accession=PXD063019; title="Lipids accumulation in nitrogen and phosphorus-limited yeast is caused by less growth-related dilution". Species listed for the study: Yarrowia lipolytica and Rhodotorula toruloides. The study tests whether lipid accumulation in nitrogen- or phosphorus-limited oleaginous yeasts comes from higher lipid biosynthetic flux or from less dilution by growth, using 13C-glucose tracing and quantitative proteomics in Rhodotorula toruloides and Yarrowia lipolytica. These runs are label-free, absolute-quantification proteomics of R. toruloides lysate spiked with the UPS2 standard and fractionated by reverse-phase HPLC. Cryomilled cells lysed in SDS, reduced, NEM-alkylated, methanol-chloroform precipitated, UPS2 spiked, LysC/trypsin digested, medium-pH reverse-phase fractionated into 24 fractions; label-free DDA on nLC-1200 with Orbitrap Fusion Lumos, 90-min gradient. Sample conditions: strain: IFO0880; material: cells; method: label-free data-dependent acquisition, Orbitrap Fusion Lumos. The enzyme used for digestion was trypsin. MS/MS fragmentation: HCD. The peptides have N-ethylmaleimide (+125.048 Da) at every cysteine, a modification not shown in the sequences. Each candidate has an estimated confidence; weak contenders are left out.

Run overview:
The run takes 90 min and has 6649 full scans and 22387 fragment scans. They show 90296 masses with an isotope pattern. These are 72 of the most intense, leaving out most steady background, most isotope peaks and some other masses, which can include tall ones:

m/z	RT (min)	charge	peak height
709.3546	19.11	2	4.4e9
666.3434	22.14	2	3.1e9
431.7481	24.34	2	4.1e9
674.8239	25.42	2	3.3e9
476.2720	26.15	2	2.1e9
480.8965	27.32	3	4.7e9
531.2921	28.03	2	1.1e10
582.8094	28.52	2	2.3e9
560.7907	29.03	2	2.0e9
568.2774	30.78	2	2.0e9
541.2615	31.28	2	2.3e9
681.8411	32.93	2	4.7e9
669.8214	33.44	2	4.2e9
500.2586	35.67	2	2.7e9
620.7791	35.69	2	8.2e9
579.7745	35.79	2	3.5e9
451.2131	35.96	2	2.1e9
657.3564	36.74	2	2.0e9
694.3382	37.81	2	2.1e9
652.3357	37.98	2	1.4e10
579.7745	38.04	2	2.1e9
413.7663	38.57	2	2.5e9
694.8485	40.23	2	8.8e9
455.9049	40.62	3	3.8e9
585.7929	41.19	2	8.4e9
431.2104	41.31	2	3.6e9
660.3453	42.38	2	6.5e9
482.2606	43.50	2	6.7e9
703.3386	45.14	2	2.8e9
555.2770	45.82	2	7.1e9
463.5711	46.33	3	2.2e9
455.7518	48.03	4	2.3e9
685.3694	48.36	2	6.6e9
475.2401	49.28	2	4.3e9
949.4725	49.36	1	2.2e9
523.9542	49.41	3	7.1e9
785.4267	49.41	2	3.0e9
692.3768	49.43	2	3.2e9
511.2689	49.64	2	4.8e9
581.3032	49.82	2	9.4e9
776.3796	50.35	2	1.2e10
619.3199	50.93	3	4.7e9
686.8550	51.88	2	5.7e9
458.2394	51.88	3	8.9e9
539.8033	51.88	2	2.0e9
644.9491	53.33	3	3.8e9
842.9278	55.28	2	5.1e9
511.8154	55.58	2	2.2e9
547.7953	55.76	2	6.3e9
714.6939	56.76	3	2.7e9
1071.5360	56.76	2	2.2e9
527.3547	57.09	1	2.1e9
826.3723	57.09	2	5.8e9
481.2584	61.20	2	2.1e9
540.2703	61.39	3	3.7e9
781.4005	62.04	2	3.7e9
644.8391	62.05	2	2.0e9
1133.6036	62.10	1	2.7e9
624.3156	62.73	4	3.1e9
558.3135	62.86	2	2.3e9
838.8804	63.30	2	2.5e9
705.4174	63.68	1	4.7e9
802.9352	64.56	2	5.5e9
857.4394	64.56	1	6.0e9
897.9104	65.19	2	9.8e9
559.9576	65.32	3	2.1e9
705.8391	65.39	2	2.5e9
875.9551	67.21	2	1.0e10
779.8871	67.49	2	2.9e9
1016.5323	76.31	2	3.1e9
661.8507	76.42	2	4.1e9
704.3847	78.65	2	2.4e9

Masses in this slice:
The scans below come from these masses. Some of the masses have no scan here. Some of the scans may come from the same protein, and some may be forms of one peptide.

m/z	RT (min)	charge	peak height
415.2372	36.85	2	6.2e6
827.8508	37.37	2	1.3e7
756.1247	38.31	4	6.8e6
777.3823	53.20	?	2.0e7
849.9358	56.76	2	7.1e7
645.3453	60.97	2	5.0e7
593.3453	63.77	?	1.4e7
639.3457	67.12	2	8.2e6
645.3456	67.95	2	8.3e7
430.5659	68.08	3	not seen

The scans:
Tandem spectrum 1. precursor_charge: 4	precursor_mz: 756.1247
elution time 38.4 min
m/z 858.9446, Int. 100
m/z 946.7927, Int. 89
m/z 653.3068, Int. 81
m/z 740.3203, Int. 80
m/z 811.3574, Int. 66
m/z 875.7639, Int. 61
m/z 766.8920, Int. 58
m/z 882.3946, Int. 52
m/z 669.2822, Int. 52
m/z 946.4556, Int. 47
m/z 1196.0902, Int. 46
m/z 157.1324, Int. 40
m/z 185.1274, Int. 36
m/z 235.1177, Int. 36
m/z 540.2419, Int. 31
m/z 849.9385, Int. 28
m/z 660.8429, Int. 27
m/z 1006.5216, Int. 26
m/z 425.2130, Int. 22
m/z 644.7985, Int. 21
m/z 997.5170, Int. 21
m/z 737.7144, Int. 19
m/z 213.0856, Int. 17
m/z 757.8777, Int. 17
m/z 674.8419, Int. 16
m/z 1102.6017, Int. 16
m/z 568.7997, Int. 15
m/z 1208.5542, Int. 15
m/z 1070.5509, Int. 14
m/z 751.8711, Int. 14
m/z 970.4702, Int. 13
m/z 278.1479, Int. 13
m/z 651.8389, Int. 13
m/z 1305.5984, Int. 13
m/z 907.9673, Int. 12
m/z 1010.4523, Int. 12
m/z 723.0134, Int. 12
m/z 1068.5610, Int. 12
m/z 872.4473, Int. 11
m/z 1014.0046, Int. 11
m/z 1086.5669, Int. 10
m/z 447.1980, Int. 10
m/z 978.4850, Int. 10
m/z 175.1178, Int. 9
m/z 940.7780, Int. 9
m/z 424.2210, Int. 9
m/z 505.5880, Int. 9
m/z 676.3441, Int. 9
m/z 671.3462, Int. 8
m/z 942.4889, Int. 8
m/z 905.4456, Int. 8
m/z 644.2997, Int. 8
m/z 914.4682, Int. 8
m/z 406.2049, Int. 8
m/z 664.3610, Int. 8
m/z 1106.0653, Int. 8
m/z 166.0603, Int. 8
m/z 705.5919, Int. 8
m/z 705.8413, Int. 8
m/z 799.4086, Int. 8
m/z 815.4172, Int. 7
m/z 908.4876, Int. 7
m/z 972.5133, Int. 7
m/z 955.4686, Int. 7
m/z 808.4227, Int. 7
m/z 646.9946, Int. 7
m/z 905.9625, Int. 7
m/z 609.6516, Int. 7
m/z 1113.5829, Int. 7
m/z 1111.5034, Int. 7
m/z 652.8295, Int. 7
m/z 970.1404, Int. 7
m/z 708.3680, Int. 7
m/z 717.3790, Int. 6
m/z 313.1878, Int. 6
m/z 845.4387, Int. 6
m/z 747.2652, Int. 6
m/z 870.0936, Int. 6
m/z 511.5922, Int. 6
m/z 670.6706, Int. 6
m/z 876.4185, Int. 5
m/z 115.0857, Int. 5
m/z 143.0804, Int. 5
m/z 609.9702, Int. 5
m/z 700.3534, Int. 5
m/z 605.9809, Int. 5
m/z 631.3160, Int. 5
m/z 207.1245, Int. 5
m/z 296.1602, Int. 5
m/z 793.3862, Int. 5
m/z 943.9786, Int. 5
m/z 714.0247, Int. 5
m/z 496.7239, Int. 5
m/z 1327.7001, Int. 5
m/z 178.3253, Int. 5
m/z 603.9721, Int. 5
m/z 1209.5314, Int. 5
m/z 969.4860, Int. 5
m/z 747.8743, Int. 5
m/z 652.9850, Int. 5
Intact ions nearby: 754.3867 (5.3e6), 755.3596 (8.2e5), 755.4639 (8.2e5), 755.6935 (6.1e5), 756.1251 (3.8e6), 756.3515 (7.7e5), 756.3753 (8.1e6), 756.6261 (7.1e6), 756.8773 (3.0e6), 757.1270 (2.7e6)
Annotation:
mz,ion
175.1178,y1
425.2130,y3
540.2419,y4
669.2822,y5
740.3203,y6
811.3574,y7
882.3946,y8
1010.4523,y9
1111.5034,y10
1208.5542,y11
1305.5984,y12
653.3068,y12²⁺
1196.0902,y22²⁺
875.7639,y24³⁺
946.4556,y26³⁺
970.1404,y27³⁺
185.1274,b2
631.3160,b6
1113.5829,b10
766.8920,b14²⁺
815.4172,b15²⁺
858.9446,b16²⁺
1006.5216,b19²⁺
671.3462,b19³⁺
1070.5509,b20²⁺
714.0247,b20³⁺
1106.0653,b21²⁺
737.7144,b21³⁺
496.7239,y9-H2O²⁺
644.2997,y12-H2O²⁺
644.7985,y12-NH3²⁺
849.9385,b16-H2O²⁺
997.5170,b19-H2O²⁺
157.1324,a2
751.8711,precursor-NH3⁴⁺
115.0857,AA-CO internal
143.0804,AA internal
207.1245,PH-CO internal
213.0856,PD internal
235.1177,PH internal
278.1479,PPT-H2O internal
296.1602,PPT internal
424.2210,PPTQ internal
447.1980,PDPH internal
717.3790,PHPQTR internal
946.7927,y26³⁺+i
970.4702,y27³⁺+i
Proposed peptides: {"LAPDPHPQTRPPPQPSPPTQAAAEDSYR": 0.99}
Source protein: Uncharacterized protein (FGENESH: predicted gene_5.391, A0A0K3CEL2)

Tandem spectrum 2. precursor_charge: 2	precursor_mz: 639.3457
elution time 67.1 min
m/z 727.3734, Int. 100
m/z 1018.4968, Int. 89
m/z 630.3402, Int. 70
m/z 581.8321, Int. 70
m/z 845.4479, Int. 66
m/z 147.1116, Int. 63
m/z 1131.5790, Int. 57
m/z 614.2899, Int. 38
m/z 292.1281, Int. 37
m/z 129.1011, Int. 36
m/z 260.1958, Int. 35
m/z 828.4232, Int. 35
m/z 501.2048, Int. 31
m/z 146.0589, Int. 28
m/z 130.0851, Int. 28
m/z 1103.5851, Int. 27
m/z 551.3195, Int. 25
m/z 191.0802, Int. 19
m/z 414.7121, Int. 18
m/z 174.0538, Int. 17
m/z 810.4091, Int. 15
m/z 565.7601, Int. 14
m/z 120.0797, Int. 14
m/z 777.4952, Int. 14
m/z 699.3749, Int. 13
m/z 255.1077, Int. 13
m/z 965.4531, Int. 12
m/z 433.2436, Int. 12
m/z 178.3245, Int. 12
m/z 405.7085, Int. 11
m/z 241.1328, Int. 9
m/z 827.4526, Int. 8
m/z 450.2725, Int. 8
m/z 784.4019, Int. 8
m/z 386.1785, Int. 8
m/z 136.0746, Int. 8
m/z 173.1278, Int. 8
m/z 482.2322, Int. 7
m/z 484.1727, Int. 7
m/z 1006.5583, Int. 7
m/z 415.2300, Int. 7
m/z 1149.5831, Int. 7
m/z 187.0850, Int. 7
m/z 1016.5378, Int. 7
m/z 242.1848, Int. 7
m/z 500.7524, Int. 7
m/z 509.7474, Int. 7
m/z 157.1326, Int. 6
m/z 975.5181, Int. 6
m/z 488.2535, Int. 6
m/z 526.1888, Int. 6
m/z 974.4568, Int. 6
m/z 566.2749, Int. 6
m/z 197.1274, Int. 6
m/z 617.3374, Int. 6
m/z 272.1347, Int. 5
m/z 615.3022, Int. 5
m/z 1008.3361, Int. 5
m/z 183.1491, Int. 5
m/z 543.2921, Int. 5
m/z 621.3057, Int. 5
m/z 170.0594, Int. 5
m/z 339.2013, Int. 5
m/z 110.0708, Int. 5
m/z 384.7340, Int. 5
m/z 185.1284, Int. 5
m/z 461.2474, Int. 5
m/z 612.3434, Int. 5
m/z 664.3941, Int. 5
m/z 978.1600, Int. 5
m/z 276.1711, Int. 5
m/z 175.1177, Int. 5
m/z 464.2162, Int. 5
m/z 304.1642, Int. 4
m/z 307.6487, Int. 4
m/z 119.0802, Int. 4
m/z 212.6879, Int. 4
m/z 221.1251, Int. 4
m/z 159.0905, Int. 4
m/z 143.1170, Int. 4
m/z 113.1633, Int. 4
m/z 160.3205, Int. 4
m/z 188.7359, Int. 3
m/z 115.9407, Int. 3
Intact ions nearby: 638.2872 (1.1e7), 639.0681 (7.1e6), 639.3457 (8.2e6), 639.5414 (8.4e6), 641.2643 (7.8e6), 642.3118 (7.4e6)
Annotation:
mz,ion
147.1116,y1
260.1958,y2
450.2725,y3
551.3195,y4
777.4952,y6
1006.5583,y8
581.8321,y9²⁺
272.1347,b2
386.1785,b3
501.2048,b4
614.2899,b5
307.6487,b5²⁺
727.3734,b6
828.4232,b7
414.7121,b7²⁺
1018.4968,b8
509.7474,b8²⁺
1131.5790,b9
129.1011,y1-H2O
130.0851,y1-NH3
242.1848,y2-H2O
433.2436,y3-NH3
255.1077,b2-NH3
810.4091,b7-H2O
405.7085,b7-H2O²⁺
699.3749,a6
1103.5851,a9
630.3402,precursor-H2O²⁺
276.1711,W[Trp->Kynurenin]L-CO internal
292.1281,TW[Trp->Kynurenin] internal
304.1642,W[Trp->Kynurenin]L internal
159.0905,Imm-W
Proposed peptides: {"DRNDLITW[Trp->Kynurenin]LK": 0.90}
Source protein: Cytochrome c-like domain-containing protein (AAT19DRAFT_8802, A0A061AQ74)

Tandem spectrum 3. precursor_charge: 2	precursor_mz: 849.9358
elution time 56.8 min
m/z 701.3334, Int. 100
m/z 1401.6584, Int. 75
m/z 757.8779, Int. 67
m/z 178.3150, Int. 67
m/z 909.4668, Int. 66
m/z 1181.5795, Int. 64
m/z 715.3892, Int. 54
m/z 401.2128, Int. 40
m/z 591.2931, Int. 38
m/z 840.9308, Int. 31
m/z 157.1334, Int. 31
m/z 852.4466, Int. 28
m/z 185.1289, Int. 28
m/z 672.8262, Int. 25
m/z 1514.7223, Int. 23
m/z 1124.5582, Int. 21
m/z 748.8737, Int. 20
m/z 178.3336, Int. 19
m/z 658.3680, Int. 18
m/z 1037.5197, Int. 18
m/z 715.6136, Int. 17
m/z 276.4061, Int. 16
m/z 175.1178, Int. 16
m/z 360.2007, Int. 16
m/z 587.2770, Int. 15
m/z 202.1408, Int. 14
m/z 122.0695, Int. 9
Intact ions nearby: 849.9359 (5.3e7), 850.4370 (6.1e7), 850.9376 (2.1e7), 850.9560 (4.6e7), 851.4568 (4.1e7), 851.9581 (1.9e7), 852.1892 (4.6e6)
Annotation: nothing assigned
Proposed peptides: no reliable match

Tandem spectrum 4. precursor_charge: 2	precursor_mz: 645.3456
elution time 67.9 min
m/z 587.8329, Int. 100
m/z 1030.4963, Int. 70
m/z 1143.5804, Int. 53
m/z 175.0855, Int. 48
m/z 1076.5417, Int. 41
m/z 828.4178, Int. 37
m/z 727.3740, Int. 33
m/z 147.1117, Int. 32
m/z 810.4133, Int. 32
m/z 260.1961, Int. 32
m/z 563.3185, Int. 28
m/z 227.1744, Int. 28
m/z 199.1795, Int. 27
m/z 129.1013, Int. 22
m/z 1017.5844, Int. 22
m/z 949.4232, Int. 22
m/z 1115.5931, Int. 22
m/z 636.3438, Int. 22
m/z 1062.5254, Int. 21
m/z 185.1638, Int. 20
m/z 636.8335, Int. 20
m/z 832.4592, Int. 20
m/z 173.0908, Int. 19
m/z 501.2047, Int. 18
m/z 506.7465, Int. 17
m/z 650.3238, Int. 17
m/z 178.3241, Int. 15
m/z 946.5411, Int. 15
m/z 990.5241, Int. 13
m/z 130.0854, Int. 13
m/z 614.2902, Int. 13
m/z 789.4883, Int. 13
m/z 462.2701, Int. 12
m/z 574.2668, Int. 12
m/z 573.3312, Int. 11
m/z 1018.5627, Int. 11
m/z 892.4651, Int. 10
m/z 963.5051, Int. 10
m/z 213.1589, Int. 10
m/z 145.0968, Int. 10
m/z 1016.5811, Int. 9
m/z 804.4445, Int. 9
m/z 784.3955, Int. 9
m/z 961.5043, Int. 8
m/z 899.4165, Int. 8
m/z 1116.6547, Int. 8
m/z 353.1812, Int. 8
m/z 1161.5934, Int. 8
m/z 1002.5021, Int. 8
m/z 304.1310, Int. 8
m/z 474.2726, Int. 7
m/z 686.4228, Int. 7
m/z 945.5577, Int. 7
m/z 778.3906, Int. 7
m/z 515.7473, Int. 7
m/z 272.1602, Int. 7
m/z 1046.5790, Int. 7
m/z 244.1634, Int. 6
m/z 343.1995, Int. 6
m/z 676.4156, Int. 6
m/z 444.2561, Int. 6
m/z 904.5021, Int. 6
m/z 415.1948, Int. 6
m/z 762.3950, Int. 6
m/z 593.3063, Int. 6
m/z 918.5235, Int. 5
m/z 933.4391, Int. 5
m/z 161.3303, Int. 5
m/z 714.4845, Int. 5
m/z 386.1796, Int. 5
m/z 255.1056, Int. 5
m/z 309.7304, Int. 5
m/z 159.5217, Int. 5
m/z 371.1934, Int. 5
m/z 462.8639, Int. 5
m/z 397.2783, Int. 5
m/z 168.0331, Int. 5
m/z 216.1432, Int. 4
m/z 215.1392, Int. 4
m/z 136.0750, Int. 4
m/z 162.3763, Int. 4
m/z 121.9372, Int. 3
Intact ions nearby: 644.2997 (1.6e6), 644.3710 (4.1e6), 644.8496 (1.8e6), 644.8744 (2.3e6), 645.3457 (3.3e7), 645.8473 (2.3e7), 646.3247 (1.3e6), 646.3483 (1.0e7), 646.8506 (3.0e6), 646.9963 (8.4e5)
Compared with scan 2, this peptide measures about 12.00 Da heavier. Shared peaks include that scan's b3, b4, b5, b6, b7, y1 and y2. Shifted by that mass, divided by the ion's charge: that scan's b8 to 1030.4963, b8²⁺ to 515.7473, b9 to 1143.5804, y3 to 462.2701, y4 to 563.3185.
Annotation:
mz,ion
147.1117,y1
260.1961,y2
462.2701,y3
563.3185,y4
789.4883,y6
904.5021,y7
1018.5627,y8
587.8329,y9²⁺
386.1796,b3
501.2047,b4
614.2902,b5
727.3740,b6
828.4178,b7
1030.4963,b8
515.7473,b8²⁺
1143.5804,b9
129.1013,y1-H2O
130.0854,y1-NH3
444.2561,y7-NH3²⁺
255.1056,b2-NH3
810.4133,b7-H2O
506.7465,b8-H2O²⁺
1002.5021,a8
636.3438,precursor-H2O²⁺
636.8335,precursor-NH3²⁺
199.1795,LI-CO internal
215.1392,IT internal
227.1744,LI internal
304.1310,TW[Oxidation] internal
Proposed peptides: {"DRNDLITW[Oxidation]LK": 0.90}
Source protein: Cytochrome c-like domain-containing protein (AAT19DRAFT_8802, A0A061AQ74)

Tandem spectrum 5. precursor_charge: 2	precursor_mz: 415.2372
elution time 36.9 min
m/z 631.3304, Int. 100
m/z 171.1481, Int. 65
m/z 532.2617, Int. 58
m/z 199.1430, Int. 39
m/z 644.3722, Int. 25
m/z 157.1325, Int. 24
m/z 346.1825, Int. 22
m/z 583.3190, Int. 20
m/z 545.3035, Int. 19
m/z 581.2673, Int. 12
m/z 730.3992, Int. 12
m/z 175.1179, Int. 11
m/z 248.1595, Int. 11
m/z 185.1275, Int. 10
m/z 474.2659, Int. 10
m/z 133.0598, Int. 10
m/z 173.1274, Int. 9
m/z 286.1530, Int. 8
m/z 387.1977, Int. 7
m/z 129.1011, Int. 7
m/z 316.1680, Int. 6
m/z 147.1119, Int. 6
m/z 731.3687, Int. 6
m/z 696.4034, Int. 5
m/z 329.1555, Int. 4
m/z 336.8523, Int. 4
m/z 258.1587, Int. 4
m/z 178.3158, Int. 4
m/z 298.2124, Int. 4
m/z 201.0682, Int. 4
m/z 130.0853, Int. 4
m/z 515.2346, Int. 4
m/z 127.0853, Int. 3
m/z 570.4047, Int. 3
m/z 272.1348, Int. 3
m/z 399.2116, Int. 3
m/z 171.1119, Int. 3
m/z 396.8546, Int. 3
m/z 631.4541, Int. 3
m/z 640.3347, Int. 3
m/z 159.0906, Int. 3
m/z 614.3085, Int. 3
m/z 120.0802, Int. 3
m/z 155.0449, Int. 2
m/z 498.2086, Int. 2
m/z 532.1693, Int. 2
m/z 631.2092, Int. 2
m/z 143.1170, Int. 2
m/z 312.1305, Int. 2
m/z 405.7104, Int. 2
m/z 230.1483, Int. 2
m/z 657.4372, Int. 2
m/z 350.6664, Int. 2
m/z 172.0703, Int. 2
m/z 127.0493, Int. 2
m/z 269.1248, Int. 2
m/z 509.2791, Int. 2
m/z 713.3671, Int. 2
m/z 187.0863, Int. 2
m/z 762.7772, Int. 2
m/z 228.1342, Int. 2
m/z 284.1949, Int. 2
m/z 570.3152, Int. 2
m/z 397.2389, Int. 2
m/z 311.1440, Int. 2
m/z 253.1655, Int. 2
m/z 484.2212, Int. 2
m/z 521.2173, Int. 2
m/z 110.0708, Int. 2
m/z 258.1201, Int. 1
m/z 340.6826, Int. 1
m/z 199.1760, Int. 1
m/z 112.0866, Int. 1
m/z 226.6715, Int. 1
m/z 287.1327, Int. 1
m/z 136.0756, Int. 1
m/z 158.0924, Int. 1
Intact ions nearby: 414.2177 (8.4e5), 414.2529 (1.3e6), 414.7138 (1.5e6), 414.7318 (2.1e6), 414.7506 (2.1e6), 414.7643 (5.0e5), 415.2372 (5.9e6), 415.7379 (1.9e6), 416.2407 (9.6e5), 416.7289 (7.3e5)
Annotation:
mz,ion
175.1179,y1
346.1825,y3
532.2617,y4
631.3304,y5
316.1680,y5²⁺
730.3992,y6
199.1430,b2
298.2124,b3
158.0924,y1-NH3
272.1348,y2-NH3
329.1555,y3-NH3
515.2346,y4-NH3
258.1201,y4-NH3²⁺
614.3085,y5-NH3
713.3671,y6-NH3
171.1481,a2
172.0703,GN internal
258.1587,VW-CO internal
286.1530,VW internal
112.0866,Imm-R-NH3
159.0906,Imm-W
Proposed peptides: {"VVVWGNR": 0.99}
Source protein: SRR1-like domain-containing protein (FGENESH: predicted gene_7.64, A0A0K3CFV1)

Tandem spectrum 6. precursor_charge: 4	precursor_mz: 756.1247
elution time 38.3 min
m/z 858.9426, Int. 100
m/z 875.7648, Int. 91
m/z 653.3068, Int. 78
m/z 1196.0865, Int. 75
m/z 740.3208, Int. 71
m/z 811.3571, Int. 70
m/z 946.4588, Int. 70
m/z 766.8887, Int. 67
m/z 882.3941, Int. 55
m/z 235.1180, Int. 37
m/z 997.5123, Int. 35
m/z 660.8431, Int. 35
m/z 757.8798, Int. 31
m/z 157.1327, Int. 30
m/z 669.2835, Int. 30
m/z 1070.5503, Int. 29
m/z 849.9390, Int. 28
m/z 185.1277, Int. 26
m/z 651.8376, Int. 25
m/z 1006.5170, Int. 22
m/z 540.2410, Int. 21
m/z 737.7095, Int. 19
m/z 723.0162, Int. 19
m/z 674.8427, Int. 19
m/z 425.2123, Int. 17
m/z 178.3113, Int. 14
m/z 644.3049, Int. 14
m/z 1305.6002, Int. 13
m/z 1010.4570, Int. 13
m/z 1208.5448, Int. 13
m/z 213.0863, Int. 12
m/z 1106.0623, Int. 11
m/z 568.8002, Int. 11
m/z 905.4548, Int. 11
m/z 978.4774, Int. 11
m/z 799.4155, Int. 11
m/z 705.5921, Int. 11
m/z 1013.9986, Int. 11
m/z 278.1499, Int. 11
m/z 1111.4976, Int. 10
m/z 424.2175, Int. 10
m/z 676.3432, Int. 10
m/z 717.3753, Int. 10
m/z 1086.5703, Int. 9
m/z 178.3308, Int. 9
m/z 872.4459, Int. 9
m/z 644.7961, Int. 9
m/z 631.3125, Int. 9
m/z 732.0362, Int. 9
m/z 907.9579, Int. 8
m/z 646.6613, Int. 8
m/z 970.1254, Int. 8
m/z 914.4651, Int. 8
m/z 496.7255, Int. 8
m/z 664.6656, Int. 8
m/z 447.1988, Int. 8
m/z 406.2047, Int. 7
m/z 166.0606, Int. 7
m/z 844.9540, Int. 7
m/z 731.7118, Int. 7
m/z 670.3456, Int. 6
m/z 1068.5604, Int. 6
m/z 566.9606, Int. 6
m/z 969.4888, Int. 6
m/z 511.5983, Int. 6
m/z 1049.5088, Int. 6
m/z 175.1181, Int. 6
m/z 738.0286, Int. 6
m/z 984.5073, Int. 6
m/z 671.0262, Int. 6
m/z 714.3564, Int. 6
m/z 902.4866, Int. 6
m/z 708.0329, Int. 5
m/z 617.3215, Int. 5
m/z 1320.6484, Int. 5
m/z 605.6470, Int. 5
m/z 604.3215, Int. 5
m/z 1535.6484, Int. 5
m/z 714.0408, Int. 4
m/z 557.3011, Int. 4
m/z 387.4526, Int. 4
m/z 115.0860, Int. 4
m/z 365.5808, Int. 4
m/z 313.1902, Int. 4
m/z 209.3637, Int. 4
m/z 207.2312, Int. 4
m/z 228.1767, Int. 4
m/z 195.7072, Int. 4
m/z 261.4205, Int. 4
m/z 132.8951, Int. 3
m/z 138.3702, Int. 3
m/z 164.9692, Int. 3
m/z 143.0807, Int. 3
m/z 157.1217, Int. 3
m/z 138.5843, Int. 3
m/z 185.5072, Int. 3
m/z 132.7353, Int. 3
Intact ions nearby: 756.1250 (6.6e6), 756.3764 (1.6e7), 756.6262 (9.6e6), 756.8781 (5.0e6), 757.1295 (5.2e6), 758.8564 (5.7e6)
The same precursor as scan 1 and at about the same time. The peaks in common include scan 1's y10, y11, y12, y12²⁺, y22²⁺, y24³⁺, y26³⁺ and y27³⁺.
Annotation:
mz,ion
175.1181,y1
425.2123,y3
540.2410,y4
669.2835,y5
740.3208,y6
811.3571,y7
882.3941,y8
1010.4570,y9
1111.4976,y10
1208.5448,y11
1305.6002,y12
653.3068,y12²⁺
1196.0865,y22²⁺
875.7648,y24³⁺
946.4588,y26³⁺
970.1254,y27³⁺
185.1277,b2
631.3125,b6
557.3011,b10²⁺
766.8887,b14²⁺
511.5983,b14³⁺
858.9426,b16²⁺
1006.5170,b19²⁺
1070.5503,b20²⁺
714.0408,b20³⁺
1106.0623,b21²⁺
737.7095,b21³⁺
496.7255,y9-H2O²⁺
644.3049,y12-H2O²⁺
644.7961,y12-NH3²⁺
849.9390,b16-H2O²⁺
997.5123,b19-H2O²⁺
157.1327,a2
115.0860,AA-CO internal
143.0807,AA internal
213.0863,PD internal
235.1180,PH internal
424.2175,PPTQ internal
447.1988,PDPH internal
717.3753,PHPQTR internal
Proposed peptides: {"LAPDPHPQTRPPPQPSPPTQAAAEDSYR": 0.99}
Source protein: Uncharacterized protein (FGENESH: predicted gene_5.391, A0A0K3CEL2)

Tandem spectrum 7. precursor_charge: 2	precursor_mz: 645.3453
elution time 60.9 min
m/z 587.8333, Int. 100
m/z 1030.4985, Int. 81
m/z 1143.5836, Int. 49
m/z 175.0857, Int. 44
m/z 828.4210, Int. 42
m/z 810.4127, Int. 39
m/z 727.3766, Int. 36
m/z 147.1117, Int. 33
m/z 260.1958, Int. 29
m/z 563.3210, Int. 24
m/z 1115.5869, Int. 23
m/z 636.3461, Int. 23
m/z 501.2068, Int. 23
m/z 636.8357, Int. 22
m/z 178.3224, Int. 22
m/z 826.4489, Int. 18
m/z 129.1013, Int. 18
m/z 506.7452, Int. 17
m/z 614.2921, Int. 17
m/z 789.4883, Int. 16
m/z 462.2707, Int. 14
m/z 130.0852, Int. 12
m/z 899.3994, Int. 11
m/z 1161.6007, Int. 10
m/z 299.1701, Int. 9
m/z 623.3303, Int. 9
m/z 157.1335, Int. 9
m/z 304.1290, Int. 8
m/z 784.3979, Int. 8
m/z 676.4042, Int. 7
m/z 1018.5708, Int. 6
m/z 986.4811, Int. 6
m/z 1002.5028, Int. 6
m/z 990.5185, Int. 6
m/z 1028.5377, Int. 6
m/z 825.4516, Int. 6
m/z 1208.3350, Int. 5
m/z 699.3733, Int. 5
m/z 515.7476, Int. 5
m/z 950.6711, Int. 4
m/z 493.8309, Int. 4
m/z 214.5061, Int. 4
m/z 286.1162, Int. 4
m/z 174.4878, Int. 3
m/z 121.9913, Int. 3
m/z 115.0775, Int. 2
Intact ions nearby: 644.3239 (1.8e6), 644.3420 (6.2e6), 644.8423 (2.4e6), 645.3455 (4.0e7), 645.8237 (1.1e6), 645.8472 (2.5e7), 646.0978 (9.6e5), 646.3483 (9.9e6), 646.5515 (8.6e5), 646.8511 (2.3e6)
The same precursor as scan 4, but 7 min earlier. Shared peaks include that scan's b9, y1, y2, y3, y4, y6, y8 and y9²⁺.
Annotation:
mz,ion
147.1117,y1
260.1958,y2
462.2707,y3
563.3210,y4
676.4042,y5
789.4883,y6
1018.5708,y8
587.8333,y9²⁺
501.2068,b4
614.2921,b5
727.3766,b6
828.4210,b7
1030.4985,b8
515.7476,b8²⁺
1143.5836,b9
129.1013,y1-H2O
130.0852,y1-NH3
810.4127,b7-H2O
506.7452,b8-H2O²⁺
1002.5028,a8
1115.5869,a9
636.3461,precursor-H2O²⁺
636.8357,precursor-NH3²⁺
304.1290,TW[Oxidation] internal
Proposed peptides: {"DRNDLITW[Oxidation]LK": 0.90}
Source protein: Cytochrome c-like domain-containing protein (AAT19DRAFT_8802, A0A061AQ74)

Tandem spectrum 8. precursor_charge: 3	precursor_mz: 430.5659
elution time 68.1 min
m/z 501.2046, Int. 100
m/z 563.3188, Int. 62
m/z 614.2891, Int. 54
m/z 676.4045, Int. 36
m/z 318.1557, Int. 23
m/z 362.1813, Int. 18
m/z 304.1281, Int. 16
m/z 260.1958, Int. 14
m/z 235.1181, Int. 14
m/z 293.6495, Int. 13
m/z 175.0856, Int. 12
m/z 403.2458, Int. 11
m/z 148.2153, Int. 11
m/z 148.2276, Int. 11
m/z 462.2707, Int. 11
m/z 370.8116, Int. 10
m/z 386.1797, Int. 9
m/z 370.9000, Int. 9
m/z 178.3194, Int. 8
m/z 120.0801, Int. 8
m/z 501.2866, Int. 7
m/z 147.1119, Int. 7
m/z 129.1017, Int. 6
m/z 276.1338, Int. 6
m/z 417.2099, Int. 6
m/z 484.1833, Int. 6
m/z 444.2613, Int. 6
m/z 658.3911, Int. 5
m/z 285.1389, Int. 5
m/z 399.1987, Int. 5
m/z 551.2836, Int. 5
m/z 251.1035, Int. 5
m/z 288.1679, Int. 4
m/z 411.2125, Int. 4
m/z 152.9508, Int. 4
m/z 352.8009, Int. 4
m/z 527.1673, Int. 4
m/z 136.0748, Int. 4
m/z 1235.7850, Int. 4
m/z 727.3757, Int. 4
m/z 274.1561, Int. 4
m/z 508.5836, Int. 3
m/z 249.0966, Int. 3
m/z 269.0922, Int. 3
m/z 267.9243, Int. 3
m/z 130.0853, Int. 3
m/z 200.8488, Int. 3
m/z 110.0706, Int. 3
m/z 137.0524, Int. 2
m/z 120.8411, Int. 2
Same neutral mass as scan 7, in a different charge state, but 7 min later. Shared peaks include scan 7's b4, b5, b6, y1, y2, y3, y4 and y5.
Annotation:
mz,ion
147.1119,y1
260.1958,y2
462.2707,y3
563.3188,y4
676.4045,y5
386.1797,b3
501.2046,b4
251.1035,b4²⁺
614.2891,b5
727.3757,b6
129.1017,y1-H2O
130.0853,y1-NH3
444.2613,y3-H2O
658.3911,y5-H2O
484.1833,b4-NH3
276.1338,TW[Oxidation]-CO internal
304.1281,TW[Oxidation] internal
417.2099,ITW[Oxidation] internal
Proposed peptides: {"DRNDLITW[Oxidation]LK": 0.90}
Source protein: Cytochrome c-like domain-containing protein (AAT19DRAFT_8802, A0A061AQ74)

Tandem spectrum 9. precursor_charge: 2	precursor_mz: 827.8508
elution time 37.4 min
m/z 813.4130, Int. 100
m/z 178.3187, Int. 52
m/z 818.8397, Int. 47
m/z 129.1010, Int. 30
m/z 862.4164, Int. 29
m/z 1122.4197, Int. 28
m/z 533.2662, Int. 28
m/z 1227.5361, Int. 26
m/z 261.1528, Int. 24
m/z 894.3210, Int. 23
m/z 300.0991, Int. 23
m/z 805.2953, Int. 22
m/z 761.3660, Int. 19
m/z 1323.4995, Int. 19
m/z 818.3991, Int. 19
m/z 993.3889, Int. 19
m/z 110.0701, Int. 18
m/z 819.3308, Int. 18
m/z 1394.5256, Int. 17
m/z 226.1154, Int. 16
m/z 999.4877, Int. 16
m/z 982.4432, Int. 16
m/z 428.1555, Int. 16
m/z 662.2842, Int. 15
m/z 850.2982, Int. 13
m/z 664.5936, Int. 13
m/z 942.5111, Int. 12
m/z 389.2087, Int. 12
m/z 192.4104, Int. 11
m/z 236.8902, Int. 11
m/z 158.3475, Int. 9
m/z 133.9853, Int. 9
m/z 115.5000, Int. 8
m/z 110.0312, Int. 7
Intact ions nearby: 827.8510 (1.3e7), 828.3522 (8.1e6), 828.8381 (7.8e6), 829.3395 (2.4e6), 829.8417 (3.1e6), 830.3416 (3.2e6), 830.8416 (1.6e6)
Annotation:
mz,ion
261.1528,y2
389.2087,y4
533.2662,y6
761.3660,y8
862.4164,y9
999.4877,y10
1227.5361,y11
300.0991,b2
428.1555,b3
894.3210,b6
993.3889,b7
1122.4197,b8
1323.4995,b11
1394.5256,b12
129.1010,y1-H2O
982.4432,y10-NH3
818.8397,precursor-H2O²⁺
819.3308,precursor-NH3²⁺
110.0701,Imm-H
Proposed peptides: {"CAQCHTVESGGANK": 0.99}
Source protein: Cytochrome c-like domain-containing protein (AAT19DRAFT_8802, A0A061AQ74)

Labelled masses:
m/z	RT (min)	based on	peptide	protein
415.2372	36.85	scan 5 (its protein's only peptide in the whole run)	VVVWGNR	SRR1-like domain-containing protein (A0A0K3CFV1) (rests on one peptide)
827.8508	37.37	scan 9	CAQCHTVESGGANK	Cytochrome c-like domain-containing protein (A0A061AQ74)
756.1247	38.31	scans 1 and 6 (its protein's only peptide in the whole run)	LAPDPHPQTRPPPQPSPPTQAAAEDSYR	Uncharacterized protein (A0A0K3CEL2) (rests on one peptide)
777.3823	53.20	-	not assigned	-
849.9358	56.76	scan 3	not assigned	-
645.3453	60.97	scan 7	DRNDLITW[Oxidation]LK	Cytochrome c-like domain-containing protein (A0A061AQ74)
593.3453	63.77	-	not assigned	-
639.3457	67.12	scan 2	DRNDLITW[Trp->Kynurenin]LK	Cytochrome c-like domain-containing protein (A0A061AQ74)
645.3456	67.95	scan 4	DRNDLITW[Oxidation]LK	Cytochrome c-like domain-containing protein (A0A061AQ74)
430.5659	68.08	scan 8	DRNDLITW[Oxidation]LK	Cytochrome c-like domain-containing protein (A0A061AQ74)

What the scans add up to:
- Scans 2, 4, 7, 8 and 9: 2 peptides of Cytochrome c-like domain-containing protein (AAT19DRAFT_8802, A0A061AQ74). These scans cover residues 19-32 and 95-104 of its 108 residues.